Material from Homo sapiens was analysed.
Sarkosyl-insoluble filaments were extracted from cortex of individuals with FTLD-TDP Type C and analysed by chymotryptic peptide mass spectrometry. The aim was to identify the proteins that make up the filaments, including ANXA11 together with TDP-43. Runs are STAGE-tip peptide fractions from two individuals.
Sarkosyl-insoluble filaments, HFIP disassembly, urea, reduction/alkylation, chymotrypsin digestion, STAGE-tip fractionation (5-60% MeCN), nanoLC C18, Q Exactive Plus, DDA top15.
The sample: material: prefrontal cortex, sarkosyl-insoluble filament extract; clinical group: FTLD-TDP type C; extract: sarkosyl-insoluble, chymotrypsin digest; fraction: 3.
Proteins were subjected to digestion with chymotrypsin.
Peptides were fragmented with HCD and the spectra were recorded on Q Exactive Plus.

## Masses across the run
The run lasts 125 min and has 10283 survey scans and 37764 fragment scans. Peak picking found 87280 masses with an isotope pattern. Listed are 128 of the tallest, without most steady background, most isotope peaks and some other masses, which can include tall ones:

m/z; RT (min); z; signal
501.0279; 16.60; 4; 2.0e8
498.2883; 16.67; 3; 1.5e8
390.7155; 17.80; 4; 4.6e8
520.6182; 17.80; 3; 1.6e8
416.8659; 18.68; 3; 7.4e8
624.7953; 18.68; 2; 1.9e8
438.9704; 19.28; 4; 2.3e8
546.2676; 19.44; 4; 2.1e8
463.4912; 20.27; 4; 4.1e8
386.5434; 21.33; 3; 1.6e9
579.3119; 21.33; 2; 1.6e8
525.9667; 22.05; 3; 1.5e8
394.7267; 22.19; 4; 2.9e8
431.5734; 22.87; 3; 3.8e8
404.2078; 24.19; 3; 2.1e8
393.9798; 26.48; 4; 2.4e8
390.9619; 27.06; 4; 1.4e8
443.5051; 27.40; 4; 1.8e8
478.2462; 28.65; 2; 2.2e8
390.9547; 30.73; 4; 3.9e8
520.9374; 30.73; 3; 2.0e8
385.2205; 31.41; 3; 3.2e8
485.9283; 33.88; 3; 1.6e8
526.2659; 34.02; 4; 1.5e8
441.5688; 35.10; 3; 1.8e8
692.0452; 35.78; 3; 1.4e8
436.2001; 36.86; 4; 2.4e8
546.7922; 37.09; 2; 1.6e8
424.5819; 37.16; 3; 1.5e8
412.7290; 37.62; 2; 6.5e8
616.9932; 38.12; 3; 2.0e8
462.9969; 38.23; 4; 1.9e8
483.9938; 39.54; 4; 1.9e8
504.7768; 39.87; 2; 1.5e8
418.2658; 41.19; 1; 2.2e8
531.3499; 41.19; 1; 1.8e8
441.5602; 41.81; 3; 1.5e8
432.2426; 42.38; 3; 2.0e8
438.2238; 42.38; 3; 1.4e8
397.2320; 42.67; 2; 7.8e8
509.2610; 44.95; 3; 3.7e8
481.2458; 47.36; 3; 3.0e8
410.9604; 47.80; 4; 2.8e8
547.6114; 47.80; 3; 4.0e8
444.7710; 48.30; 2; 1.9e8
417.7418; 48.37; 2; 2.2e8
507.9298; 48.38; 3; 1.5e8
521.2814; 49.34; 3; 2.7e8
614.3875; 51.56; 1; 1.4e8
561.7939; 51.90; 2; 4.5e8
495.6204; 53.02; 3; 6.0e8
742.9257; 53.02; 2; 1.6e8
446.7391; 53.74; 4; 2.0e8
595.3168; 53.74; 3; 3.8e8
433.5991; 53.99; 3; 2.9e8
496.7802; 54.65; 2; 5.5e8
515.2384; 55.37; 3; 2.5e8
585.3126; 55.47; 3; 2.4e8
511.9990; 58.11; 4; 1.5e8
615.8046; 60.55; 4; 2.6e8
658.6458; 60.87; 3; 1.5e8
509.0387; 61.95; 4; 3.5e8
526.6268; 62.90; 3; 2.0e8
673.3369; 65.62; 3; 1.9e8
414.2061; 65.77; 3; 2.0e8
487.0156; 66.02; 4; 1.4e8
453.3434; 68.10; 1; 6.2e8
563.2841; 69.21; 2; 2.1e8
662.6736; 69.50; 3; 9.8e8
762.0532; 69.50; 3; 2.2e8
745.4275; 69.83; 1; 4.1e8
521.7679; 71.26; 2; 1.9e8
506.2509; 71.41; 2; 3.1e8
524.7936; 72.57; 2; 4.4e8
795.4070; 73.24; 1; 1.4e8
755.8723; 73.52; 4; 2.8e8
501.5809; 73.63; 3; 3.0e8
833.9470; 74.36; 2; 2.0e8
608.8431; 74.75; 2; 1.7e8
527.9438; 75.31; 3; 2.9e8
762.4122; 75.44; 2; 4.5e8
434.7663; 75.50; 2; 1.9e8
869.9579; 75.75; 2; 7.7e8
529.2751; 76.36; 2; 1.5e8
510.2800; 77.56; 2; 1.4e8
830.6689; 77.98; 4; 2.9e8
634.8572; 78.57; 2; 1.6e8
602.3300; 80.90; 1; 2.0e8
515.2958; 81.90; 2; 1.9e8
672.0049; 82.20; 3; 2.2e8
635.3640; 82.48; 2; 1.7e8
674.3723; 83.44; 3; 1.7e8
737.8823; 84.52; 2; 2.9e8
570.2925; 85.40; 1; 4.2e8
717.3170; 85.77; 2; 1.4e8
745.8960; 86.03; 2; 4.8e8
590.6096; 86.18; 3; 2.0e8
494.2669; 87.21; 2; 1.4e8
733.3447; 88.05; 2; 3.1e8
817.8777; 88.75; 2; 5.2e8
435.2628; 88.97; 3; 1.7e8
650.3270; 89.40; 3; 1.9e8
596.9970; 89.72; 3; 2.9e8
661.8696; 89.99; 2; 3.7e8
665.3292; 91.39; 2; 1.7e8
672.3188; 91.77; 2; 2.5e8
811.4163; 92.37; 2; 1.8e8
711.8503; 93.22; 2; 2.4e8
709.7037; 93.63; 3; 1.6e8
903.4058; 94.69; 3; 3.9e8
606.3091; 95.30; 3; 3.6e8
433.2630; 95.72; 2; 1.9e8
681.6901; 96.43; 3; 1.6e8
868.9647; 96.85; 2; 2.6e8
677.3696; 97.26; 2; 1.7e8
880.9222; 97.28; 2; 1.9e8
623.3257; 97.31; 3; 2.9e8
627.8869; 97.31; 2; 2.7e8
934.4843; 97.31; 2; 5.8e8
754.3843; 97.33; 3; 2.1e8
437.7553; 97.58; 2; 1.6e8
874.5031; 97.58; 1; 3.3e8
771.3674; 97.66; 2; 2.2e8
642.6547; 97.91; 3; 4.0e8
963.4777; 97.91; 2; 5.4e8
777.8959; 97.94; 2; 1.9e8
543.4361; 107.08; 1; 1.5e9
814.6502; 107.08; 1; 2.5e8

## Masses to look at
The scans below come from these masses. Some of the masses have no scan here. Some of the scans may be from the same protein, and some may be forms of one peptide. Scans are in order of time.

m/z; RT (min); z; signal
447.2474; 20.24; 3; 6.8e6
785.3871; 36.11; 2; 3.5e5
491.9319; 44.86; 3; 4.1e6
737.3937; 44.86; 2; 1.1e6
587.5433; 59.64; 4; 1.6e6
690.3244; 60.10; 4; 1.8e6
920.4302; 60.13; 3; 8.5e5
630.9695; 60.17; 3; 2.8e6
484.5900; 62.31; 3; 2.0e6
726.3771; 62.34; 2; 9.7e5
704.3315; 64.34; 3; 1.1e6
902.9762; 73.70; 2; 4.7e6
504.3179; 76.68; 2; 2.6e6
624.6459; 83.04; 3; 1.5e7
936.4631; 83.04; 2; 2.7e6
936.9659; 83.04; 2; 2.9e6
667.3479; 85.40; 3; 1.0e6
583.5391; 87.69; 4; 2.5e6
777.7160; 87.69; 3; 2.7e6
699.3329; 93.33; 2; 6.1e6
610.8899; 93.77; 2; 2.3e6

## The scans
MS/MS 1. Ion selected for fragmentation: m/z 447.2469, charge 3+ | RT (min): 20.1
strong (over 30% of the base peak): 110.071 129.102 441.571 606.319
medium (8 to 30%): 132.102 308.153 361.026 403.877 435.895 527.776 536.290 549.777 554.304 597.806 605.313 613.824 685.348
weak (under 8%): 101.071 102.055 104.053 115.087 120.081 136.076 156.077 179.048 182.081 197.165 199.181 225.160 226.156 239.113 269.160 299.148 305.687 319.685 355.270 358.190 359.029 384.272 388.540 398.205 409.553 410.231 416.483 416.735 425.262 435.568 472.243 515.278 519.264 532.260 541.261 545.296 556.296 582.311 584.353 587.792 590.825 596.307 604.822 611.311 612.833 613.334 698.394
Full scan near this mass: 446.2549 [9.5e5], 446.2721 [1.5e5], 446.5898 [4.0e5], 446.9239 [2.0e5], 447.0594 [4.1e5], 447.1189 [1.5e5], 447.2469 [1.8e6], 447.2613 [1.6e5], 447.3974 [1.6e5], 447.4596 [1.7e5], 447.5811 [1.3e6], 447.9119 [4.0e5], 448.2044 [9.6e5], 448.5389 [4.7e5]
Interpretation: KLREQMERHL [99%]
Source protein: Medium-chain acyl-CoA ligase ACSF2, mitochondrial (ACSF2, Q96CM8)
What each peak is:
101.071	imm. Q
102.055	imm. E
104.053	imm. M
110.071	imm. H
132.102	y1
225.160	b2-NH3
269.160	y2
319.685	b5-NH3 2+
425.262	y3
441.571	p-NH3 3+
527.776	b8-NH3 2+
536.290	b8 2+
541.261	y8-NH3 2+
549.777	y8 2+
554.304	y4
596.307	b9-NH3 2+
597.806	y9-NH3 2+
604.822	b9 2+
606.319	y9 2+
685.348	y5

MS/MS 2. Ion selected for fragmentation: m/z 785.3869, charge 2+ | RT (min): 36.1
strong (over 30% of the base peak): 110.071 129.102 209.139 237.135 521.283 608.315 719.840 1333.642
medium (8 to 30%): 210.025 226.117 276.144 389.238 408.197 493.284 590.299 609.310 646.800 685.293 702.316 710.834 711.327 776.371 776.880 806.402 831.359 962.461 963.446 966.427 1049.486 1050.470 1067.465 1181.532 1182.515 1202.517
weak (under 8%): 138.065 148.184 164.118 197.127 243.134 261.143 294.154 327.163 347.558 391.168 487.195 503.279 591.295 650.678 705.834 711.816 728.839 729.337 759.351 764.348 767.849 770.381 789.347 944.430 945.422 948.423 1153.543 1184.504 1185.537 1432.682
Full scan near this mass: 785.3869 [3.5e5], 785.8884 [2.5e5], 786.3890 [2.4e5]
Interpretation: HVGNISPTC[+57.0215]TNKEL [99%]
Source protein: RNA-binding protein 4 (RBM4, Q9BWF3)
What each peak is:
110.071	imm. H
209.139	a2
237.135	b2
243.134	y2-H2O
261.143	y2
276.144	b3-H2O
294.154	b3
389.238	y3
391.168	b4-NH3
408.197	b4
493.284	a5
503.279	y4
521.283	b5
590.299	b6-H2O
591.295	b6-NH3
608.315	b6
646.800	b12-NH3 2+
702.316	internal PTC[+57.0215]TNK
710.834	b13-H2O 2+
711.327	b13-NH3 2+
719.840	b13 2+
764.348	y6
776.371	p-H2O 2+
776.880	p-NH3 2+
806.402	b8
945.422	y8-NH3
948.423	b9-H2O
962.461	y8
966.427	b9
1049.486	y9
1050.470	b10-NH3
1153.543	a11
1181.532	b11
1333.642	y12
1432.682	y13

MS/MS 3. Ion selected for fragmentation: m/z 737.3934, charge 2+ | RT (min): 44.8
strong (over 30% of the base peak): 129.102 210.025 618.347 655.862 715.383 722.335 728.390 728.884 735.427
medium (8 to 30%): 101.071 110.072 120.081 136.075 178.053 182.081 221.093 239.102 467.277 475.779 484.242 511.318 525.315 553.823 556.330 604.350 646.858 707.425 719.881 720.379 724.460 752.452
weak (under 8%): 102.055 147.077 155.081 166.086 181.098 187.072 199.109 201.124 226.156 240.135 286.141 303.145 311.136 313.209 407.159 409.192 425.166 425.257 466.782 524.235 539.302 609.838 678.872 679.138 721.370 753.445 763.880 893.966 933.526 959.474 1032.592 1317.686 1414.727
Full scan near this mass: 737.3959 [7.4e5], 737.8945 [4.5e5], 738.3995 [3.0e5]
Interpretation: RRATAPVPTVGEGY [99%]
Source protein: RNA-binding protein 4 (RBM4, Q9BWF3)
What each peak is:
102.055	imm. E
136.075	imm. Y
181.098	internal PT-H2O
182.081	y1
187.072	internal GE
199.109	internal PT
201.124	internal TV
221.093	y2-H2O
239.102	y2
286.141	internal VGE
313.209	b2
407.159	y4-H2O
425.166	y4
425.257	b8 2+
467.277	b4-H2O
475.779	b9 2+
484.242	internal PTVGE
524.235	y5
525.315	b10 2+
539.302	b5-NH3
553.823	b11 2+
556.330	b5
609.838	b12-NH3 2+
618.347	b12 2+
646.858	b13 2+
722.335	y7
724.460	a7
728.390	p-H2O 2+
728.884	p-NH3 2+
735.427	b7-NH3
752.452	b7
933.526	b9-NH3
1032.592	b10-NH3
1317.686	y13

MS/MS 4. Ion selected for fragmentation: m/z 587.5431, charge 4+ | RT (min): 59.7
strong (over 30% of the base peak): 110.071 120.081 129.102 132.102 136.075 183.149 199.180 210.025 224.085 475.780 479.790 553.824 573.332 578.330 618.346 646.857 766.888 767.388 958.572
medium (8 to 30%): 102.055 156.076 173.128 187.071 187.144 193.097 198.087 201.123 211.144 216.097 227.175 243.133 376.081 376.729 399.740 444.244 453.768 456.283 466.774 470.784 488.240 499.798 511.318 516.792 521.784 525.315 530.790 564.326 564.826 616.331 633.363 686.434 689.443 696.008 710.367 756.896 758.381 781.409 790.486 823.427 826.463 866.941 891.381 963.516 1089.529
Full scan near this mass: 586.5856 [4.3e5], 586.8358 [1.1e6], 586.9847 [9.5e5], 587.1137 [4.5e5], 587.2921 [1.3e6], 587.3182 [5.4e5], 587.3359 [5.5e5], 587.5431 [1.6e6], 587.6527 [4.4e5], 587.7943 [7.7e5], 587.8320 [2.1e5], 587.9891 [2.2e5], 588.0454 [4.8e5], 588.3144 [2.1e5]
Interpretation: RRATAPVPTVGEGYGYGHESEL via the M+1 peak [99%]
Source protein: RNA-binding protein 4 (RBM4, Q9BWF3)
What each peak is:
102.055	imm. E
110.071	imm. H
132.102	y1
136.075	imm. Y
243.133	y2-H2O
376.729	b7 2+
466.774	b9-H2O 2+
475.780	b9 2+
525.315	b10 2+
553.824	b11 2+
618.346	b12 2+
646.857	b13 2+
696.008	b20 3+
756.896	b15 2+
866.941	b17 2+
891.381	y8

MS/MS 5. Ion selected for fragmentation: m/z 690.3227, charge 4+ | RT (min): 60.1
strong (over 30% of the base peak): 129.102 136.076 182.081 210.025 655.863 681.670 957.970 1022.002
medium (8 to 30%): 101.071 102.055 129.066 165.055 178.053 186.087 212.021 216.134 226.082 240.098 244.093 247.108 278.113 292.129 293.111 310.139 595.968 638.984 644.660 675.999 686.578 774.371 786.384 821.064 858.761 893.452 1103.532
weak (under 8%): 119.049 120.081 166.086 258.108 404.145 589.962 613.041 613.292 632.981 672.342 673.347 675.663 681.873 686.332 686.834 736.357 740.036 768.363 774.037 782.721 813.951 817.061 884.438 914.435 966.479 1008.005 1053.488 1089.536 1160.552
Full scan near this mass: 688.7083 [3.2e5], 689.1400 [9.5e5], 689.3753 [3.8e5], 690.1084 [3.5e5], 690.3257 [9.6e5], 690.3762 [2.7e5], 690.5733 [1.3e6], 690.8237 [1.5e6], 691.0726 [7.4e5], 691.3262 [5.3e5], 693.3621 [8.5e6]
Interpretation: SKEC[+57.0215]PIDRSGRVADLTEQYNEQY [90%]
Source protein: RNA-binding protein 4 (RBM4, Q9BWF3)
What each peak is:
101.071	imm. Q
102.055	imm. E
136.076	imm. Y
182.081	y1
216.134	b2
226.082	internal NE-H2O
240.098	internal EQ-H2O
244.093	internal NE
258.108	internal EQ
278.113	internal YN
292.129	y2-H2O
293.111	y2-NH3
310.139	y2
595.968	b16 3+
638.984	b17 3+
681.670	b18 3+
774.037	b20 3+
774.371	b20 3+ M+1
786.384	b14 2+
884.438	b16-H2O 2+
893.452	b16 2+
957.970	b17 2+
1022.002	b18 2+
1103.532	b19 2+
1160.552	b20 2+

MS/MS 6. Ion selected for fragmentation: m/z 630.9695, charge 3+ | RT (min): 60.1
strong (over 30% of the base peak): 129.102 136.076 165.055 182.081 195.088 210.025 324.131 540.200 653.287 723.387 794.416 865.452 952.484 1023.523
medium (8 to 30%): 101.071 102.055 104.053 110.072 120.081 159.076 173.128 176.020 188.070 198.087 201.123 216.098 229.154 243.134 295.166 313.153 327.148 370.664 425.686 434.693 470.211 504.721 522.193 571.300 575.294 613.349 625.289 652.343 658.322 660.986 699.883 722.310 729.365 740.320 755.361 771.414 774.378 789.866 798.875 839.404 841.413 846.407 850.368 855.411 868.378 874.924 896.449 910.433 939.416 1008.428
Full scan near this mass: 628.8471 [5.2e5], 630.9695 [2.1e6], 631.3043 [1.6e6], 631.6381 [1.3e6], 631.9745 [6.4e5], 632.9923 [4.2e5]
Interpretation: GHESELSQASAAARNSLY [99%]
Source protein: RNA-binding protein 4 (RBM4, Q9BWF3)
What each peak is:
101.071	imm. Q
102.055	imm. E
110.072	imm. H
136.076	imm. Y
159.076	internal AS
173.128	internal LS-CO
182.081	y1
195.088	b2
198.087	internal SQ-H2O
201.123	internal LS
216.098	internal SQ
243.134	internal EL
295.166	y2
324.131	b3
327.148	b6 2+
370.664	b7 2+
425.686	b8-H2O 2+
434.693	b8 2+
470.211	b9 2+
504.721	b10-H2O 2+
522.193	b5-H2O
540.200	b5
625.289	p-NH3 3+
652.343	y5
653.287	b6
722.310	b7-H2O
740.320	b7
755.361	b15 2+
789.866	b16-H2O 2+
794.416	y7
798.875	b16 2+
846.407	b17-H2O 2+
850.368	b8-H2O
855.411	b17 2+
865.452	y8
868.378	b8
939.416	b9
952.484	y9
1008.428	b10-H2O
1023.523	y10

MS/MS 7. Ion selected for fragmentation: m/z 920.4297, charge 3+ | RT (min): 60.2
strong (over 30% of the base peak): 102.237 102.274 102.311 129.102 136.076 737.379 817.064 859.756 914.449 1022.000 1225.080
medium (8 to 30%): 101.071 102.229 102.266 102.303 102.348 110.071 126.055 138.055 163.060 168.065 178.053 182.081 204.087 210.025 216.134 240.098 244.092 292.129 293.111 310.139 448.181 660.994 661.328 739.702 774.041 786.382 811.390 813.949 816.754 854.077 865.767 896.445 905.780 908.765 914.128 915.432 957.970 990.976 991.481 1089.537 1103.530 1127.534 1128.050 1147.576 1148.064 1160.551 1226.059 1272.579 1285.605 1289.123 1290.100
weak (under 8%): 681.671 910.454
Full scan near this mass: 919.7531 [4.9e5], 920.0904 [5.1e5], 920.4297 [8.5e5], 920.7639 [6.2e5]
Interpretation: SKEC[+57.0215]PIDRSGRVADLTEQYNEQY via the M+1 peak [90%]
Source protein: RNA-binding protein 4 (RBM4, Q9BWF3)
What each peak is:
101.071	imm. Q
136.076	imm. Y
182.081	y1
216.134	b2
292.129	y2-H2O
293.111	y2-NH3
310.139	y2
786.382	b14 2+
957.970	b17 2+
1022.000	b18 2+
1103.530	b19 2+
1127.534	y19 2+
1160.551	b20 2+
1225.080	b21 2+

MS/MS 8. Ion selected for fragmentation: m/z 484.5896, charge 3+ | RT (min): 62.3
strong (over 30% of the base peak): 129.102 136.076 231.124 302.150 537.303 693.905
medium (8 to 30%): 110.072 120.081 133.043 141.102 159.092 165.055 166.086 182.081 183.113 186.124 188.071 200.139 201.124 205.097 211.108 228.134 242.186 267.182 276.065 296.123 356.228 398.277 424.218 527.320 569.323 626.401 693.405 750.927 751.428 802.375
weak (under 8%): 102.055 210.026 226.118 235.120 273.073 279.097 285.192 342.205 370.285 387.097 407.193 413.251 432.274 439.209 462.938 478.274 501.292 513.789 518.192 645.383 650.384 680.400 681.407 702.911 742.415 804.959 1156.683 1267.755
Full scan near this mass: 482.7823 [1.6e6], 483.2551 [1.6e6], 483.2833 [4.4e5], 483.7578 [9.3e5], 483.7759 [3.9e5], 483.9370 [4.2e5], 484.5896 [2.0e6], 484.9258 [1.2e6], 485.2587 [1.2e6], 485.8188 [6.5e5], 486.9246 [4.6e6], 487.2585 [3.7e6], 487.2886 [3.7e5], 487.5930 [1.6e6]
Interpretation: GKVLEC[+57.0215]DIIKNY [99%]
Source protein: RNA-binding protein 4 (RBM4, Q9BWF3) (or a close relative)
What each peak is:
102.055	imm. E
133.043	imm. C(cam)
136.076	imm. Y
182.081	y1
186.124	b2
267.182	b3-H2O
279.097	y2-NH3
285.192	b3
296.123	y2
356.228	internal IKN
398.277	b4
407.193	y3-NH3
424.218	y3
518.192	internal LEC[+57.0215]D
527.320	b5
537.303	y4
650.384	y5
802.375	b7

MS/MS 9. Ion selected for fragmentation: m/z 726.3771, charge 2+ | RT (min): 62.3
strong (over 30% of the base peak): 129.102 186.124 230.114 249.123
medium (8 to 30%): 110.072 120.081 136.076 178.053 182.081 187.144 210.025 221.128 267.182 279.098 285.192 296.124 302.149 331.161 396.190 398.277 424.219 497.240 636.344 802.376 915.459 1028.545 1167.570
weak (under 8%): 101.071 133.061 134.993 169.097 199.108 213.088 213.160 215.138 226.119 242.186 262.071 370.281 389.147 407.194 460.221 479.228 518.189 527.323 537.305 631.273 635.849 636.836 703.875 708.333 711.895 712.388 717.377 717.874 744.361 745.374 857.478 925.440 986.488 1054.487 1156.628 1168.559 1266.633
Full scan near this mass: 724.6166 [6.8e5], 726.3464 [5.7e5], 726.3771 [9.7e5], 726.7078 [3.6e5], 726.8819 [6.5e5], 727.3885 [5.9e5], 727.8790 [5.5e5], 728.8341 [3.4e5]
Same neutral mass as scan 8, in a different charge state and at about the same time. Recurring here: that scan's b3, b4, b5, b7, y1, y2, y3 and y4.
Interpretation: GKVLEC[+57.0215]DIIKNY [90%]
Source protein: RNA-binding protein 4 (RBM4, Q9BWF3) (or a close relative)
What each peak is:
136.076	imm. Y
169.097	b2-NH3
182.081	y1
186.124	b2
267.182	b3-H2O
279.098	y2-NH3
285.192	b3
296.124	y2
370.281	a4
389.147	internal C[+57.0215]DI
398.277	b4
407.194	y3-NH3
424.219	y3
518.189	internal LEC[+57.0215]D
527.323	b5
537.305	y4
635.849	b11 2+
717.377	p-H2O 2+
717.874	p-NH3 2+
802.376	b7
915.459	b8
925.440	y7
1028.545	b9
1054.487	y8
1167.570	y9
1266.633	y10

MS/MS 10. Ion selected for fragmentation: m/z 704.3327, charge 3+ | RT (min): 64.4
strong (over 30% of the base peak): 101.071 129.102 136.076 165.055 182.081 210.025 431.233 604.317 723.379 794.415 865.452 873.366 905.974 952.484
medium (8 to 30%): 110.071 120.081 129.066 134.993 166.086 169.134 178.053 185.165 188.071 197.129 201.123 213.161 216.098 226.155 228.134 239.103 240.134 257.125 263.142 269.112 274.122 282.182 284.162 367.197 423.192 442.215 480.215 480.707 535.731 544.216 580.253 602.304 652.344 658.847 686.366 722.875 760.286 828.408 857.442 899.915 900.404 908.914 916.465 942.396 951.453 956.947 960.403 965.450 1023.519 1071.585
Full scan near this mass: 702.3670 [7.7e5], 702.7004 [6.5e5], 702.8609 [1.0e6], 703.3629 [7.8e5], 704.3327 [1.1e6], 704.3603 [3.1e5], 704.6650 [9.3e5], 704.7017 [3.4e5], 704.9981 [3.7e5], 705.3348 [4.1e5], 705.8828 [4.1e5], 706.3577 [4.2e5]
Relative to scan 6, this peptide measures about 220.09 Da heavier. Shared peaks include scan 6's y1, y5, y7, y8, y9 and y10. Shifted by that mass, divided by the ion's charge: that scan's b3 to 544.216 (b5 here), b5 to 760.286 (b7 here), b6 to 873.366 (b8 here), b7 to 960.403 (b9 here), b7 2+ to 480.707 (b9 2+ here).
Interpretation: GYGHESELSQASAAARNSLY [99%]
Source protein: RNA-binding protein 4 (RBM4, Q9BWF3)
What each peak is:
101.071	imm. Q
110.071	imm. H
136.076	imm. Y
182.081	y1
201.123	internal LS
216.098	internal SQ
480.707	b9 2+
535.731	b10-H2O 2+
544.216	b5
580.253	b11 2+
652.344	y5
723.379	y6
760.286	b7
794.415	y7
865.452	y8
873.366	b8
899.915	b18-H2O 2+
900.404	b18-NH3 2+
908.914	b18 2+
942.396	b9-H2O
952.484	y9
956.947	b19-NH3 2+
960.403	b9
965.450	b19 2+
1023.519	y10

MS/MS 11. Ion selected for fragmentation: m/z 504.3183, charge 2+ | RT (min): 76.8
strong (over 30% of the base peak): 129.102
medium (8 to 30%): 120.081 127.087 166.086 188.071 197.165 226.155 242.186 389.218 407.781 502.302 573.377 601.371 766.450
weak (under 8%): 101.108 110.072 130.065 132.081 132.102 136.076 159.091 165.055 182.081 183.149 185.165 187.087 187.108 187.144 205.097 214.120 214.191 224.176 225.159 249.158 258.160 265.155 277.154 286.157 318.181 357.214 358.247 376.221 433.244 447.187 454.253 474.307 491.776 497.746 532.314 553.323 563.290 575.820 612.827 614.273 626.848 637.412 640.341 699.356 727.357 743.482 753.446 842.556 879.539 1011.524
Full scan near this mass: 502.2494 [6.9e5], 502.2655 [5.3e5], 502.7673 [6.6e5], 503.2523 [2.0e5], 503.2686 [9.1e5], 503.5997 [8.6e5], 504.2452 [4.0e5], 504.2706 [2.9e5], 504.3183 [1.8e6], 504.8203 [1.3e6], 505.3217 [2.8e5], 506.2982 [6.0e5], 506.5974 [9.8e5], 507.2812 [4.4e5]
Interpretation: KIPKYIVF [98%]
Source protein: Medium-chain acyl-CoA ligase ACSF2, mitochondrial (ACSF2, Q96CM8)
What each peak is:
101.108	a1
120.081	imm. F
136.076	imm. Y
166.086	y1
214.191	a2
224.176	b2-H2O
225.159	b2-NH3
242.186	b2
265.155	y2
376.221	internal YIV
389.218	internal PKY
502.302	internal IPKY
601.371	internal PKYIV
743.482	b6
766.450	y6
842.556	b7
879.539	y7

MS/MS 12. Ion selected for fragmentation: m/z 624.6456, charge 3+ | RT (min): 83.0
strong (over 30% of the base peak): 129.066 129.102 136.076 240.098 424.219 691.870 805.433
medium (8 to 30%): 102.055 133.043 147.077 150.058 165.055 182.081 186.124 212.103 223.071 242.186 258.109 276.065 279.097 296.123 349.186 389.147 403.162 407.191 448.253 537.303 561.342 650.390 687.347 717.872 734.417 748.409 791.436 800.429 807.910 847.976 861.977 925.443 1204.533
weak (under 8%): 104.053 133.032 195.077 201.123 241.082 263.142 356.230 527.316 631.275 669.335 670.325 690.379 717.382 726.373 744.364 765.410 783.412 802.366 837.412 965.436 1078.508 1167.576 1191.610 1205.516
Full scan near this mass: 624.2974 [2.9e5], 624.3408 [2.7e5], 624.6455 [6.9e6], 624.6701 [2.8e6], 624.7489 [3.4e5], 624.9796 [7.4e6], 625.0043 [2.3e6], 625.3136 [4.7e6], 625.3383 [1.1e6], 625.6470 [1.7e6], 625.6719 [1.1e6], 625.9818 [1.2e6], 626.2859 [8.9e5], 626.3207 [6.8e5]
Compared with scan 8, the neutral mass is about 420.17 Da heavier. Recurring here: scan 8's y1, y2, y3, y4 and y5.
Interpretation: EQYGKVLEC[+57.0215]DIIKNY [99%]
Source protein: RNA-binding protein 4 (RBM4, Q9BWF3) (or a close relative)
What each peak is:
102.055	a1
133.043	imm. C(cam)
136.076	imm. Y
182.081	y1
186.124	internal GK
240.098	b2-H2O
241.082	b2-NH3
242.186	internal IK
258.109	b2
276.065	internal C[+57.0215]D
279.097	y2-NH3
296.123	y2
349.186	internal YGK
356.230	internal IKN
389.147	internal C[+57.0215]DI
403.162	b3-H2O
407.191	y3-NH3
424.219	y3
448.253	internal YGKV
537.303	y4
650.390	y5
687.347	b6-H2O
717.382	y12-H2O 2+
717.872	y12-NH3 2+
726.373	y12 2+
765.410	y6
800.429	b7-H2O
807.910	y13 2+
837.412	b14-NH3 2+
925.443	y7
1167.576	y9
1204.533	b10-H2O
1205.516	b10-NH3

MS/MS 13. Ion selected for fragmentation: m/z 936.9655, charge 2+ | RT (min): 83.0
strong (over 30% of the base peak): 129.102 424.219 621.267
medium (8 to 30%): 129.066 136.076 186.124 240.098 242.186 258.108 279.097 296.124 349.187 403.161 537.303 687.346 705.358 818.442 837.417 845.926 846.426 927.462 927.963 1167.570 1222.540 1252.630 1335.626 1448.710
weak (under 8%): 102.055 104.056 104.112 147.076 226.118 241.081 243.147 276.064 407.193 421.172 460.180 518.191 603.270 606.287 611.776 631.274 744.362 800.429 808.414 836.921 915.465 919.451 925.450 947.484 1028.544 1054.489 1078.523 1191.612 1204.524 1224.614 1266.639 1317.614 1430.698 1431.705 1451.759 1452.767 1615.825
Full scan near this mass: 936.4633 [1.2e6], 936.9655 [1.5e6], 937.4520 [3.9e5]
Interpretation: EQYGKVLEC[+57.0215]DIIKNY via the M+1 peak [99%]
Source protein: RNA-binding protein 4 (RBM4, Q9BWF3) (or a close relative)
What each peak is:
102.055	a1
136.076	imm. Y
186.124	internal GK
240.098	b2-H2O
241.081	b2-NH3
242.186	internal IK
243.147	internal KN
258.108	b2
276.064	internal C[+57.0215]D
279.097	y2-NH3
296.124	y2
349.187	internal YGK
403.161	b3-H2O
407.193	y3-NH3
421.172	b3
424.219	y3
460.180	b4-H2O
518.191	internal LEC[+57.0215]D
537.303	y4
606.287	b5
611.776	b10 2+
687.346	b6-H2O
705.358	b6
800.429	b7-H2O
818.442	b7
836.921	b14-H2O 2+
837.417	b14-NH3 2+
845.926	b14 2+
846.426	b14 2+ M+1
925.450	y7
927.462	p-H2O 2+
927.963	p-H2O 2+ M+1
947.484	b8
1054.489	y8
1167.570	y9
1204.524	b10-H2O
1222.540	b10
1266.639	y10
1317.614	b11-H2O
1335.626	b11
1430.698	b12-H2O
1431.705	b12-H2O M+1
1448.710	b12
1451.759	y12
1452.767	y12 M+1

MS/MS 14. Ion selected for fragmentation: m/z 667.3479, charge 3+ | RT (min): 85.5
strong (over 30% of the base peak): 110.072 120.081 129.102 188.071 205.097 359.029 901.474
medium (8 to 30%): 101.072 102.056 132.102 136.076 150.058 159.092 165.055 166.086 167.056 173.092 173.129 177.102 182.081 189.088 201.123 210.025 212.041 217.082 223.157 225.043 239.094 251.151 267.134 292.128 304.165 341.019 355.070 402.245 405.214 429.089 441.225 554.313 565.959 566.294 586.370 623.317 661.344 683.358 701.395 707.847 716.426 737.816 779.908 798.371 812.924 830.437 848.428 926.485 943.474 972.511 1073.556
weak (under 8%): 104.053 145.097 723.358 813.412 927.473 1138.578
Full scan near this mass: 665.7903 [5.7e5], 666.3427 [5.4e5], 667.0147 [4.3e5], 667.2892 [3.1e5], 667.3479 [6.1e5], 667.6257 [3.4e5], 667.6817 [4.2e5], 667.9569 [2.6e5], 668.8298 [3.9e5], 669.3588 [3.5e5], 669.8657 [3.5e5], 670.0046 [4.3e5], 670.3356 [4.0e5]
Interpretation: GFVHIEDKTAAEDAIRNL via the M+1 peak [99%]
Source protein: RNA-binding protein 4 (RBM4, Q9BWF3) (or a close relative)
What each peak is:
102.056	imm. E
110.072	imm. H
120.081	imm. F
132.102	y1
177.102	a2
205.097	b2
304.165	b3
402.245	y3
441.225	b4
554.313	b5
565.959	y15 3+
566.294	y15 3+ M+1
586.370	y5
661.344	p-NH3 3+
683.358	b6
701.395	y6
723.358	y13 2+
779.908	y14 2+
798.371	b7
813.412	y7-NH3
830.437	y7
848.428	y15 2+
901.474	y8
926.485	b8
972.511	y9
1073.556	y10

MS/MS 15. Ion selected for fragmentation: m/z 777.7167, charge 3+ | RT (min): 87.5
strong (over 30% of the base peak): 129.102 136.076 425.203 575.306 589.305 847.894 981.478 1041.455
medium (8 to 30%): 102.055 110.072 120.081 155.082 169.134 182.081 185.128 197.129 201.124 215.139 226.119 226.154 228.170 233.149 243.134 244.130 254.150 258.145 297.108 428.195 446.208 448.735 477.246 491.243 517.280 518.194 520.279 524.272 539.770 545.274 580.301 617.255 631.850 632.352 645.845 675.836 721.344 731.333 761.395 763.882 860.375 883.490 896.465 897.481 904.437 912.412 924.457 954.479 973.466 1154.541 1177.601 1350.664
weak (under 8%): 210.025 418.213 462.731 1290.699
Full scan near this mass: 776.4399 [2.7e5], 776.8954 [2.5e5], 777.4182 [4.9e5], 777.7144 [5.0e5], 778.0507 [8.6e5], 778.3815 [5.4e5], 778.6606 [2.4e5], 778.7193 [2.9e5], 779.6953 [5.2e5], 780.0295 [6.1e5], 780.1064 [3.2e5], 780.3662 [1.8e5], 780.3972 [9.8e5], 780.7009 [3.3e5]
Interpretation: RAKFEEYGPVIEC[+57.0215]DIVKDY [99%]
Source protein: RNA-binding protein 4 (RBM4, Q9BWF3) (or a close relative)
What each peak is:
102.055	imm. E
120.081	imm. F
136.076	imm. Y
155.082	internal GP
169.134	internal PV-CO
182.081	y1
197.129	internal PV
215.139	internal IE-CO
228.170	internal VK
243.134	internal IE
244.130	internal KD
254.150	internal GPV
297.108	y2
425.203	y3
462.731	b7 2+
491.243	b8 2+
518.194	internal IEC[+57.0215]D
524.272	y4
539.770	b9 2+
580.301	b10-H2O 2+
589.305	b10 2+
632.352	b5
645.845	b11 2+
675.836	y11 2+
761.395	b6
847.894	b14 2+
896.465	a7
904.437	b15 2+
912.412	y7
924.457	b7
981.478	b8
1041.455	y8
1154.541	y9
1177.601	b10
1350.664	y11

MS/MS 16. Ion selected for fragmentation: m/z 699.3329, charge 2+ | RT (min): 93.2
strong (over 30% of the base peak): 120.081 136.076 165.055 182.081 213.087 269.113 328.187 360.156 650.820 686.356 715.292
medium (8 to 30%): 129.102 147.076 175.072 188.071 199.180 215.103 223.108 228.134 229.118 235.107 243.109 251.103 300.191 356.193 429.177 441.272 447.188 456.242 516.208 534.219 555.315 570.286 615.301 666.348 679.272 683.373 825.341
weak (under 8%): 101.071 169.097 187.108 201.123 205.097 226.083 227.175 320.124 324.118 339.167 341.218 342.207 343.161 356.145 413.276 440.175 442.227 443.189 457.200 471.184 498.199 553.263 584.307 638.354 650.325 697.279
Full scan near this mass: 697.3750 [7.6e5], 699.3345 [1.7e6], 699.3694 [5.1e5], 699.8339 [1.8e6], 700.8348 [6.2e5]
Interpretation: VDILNQPDFSSY [99%]
Source protein: Medium-chain acyl-CoA ligase ACSF2, mitochondrial (ACSF2, Q96CM8)
What each peak is:
101.071	imm. Q
120.081	imm. F
136.076	imm. Y
147.076	internal SS-CO
175.072	internal SS
182.081	y1
187.108	a2
199.180	internal IL-CO
201.123	internal DI-CO
213.087	internal PD
215.103	b2
227.175	internal IL
228.134	internal LN
229.118	internal DI
235.107	internal FS
243.109	internal NQ
251.103	y2-H2O
269.113	y2
300.191	a3
328.187	b3
341.218	internal ILN
356.145	y3
356.193	internal LNQ
360.156	internal PDF
413.276	a4
441.272	b4
447.188	internal PDFS
456.242	internal DILN
534.219	internal PDFSS
555.315	b5
666.348	b6-NH3
683.373	b6
697.279	y6-H2O
715.292	y6
825.341	y7-H2O

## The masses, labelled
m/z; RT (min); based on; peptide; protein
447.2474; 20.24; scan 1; KLREQMERHL; ACSF2
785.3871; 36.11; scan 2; HVGNISPTC[+57.0215]TNKEL; RBM4
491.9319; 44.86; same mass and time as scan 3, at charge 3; RRATAPVPTVGEGY; RBM4
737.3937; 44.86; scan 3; RRATAPVPTVGEGY; RBM4
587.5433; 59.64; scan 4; RRATAPVPTVGEGYGYGHESEL via the M+1 peak; RBM4
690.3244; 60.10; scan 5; SKEC[+57.0215]PIDRSGRVADLTEQYNEQY; RBM4
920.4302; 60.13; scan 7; SKEC[+57.0215]PIDRSGRVADLTEQYNEQY via the M+1 peak; RBM4
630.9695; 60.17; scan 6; GHESELSQASAAARNSLY; RBM4
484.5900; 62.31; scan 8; GKVLEC[+57.0215]DIIKNY; RBM4 (or a close relative)
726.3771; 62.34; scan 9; GKVLEC[+57.0215]DIIKNY; RBM4 (or a close relative)
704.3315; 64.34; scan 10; GYGHESELSQASAAARNSLY; RBM4
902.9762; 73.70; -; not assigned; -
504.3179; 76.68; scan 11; KIPKYIVF; ACSF2
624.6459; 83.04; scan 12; EQYGKVLEC[+57.0215]DIIKNY; RBM4 (or a close relative)
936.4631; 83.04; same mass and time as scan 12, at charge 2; EQYGKVLEC[+57.0215]DIIKNY; RBM4 (or a close relative)
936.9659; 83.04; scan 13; EQYGKVLEC[+57.0215]DIIKNY via the M+1 peak; RBM4 (or a close relative)
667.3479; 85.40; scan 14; GFVHIEDKTAAEDAIRNL via the M+1 peak; RBM4 (or a close relative)
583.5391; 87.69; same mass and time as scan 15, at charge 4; RAKFEEYGPVIEC[+57.0215]DIVKDY; RBM4 (or a close relative)
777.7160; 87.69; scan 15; RAKFEEYGPVIEC[+57.0215]DIVKDY; RBM4 (or a close relative)
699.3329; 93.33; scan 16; VDILNQPDFSSY; ACSF2
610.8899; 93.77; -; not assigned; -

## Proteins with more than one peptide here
- Scans 1, 11 and 16: 3 peptides of Medium-chain acyl-CoA ligase ACSF2, mitochondrial (ACSF2, Q96CM8). These scans cover residues 361-372, 581-588 and 604-613 of its 615 residues.
- Scans 2, 3, 4, 5, 6, 7, 8, 9, 10, 12, 13, 14 and 15: 10 peptides of RNA-binding protein 4 (RBM4, Q9BWF3). These scans cover residues 23-55, 81-113, 172-194 and 312-345 of its 364 residues. 4 of the peptides could also come from a close relative.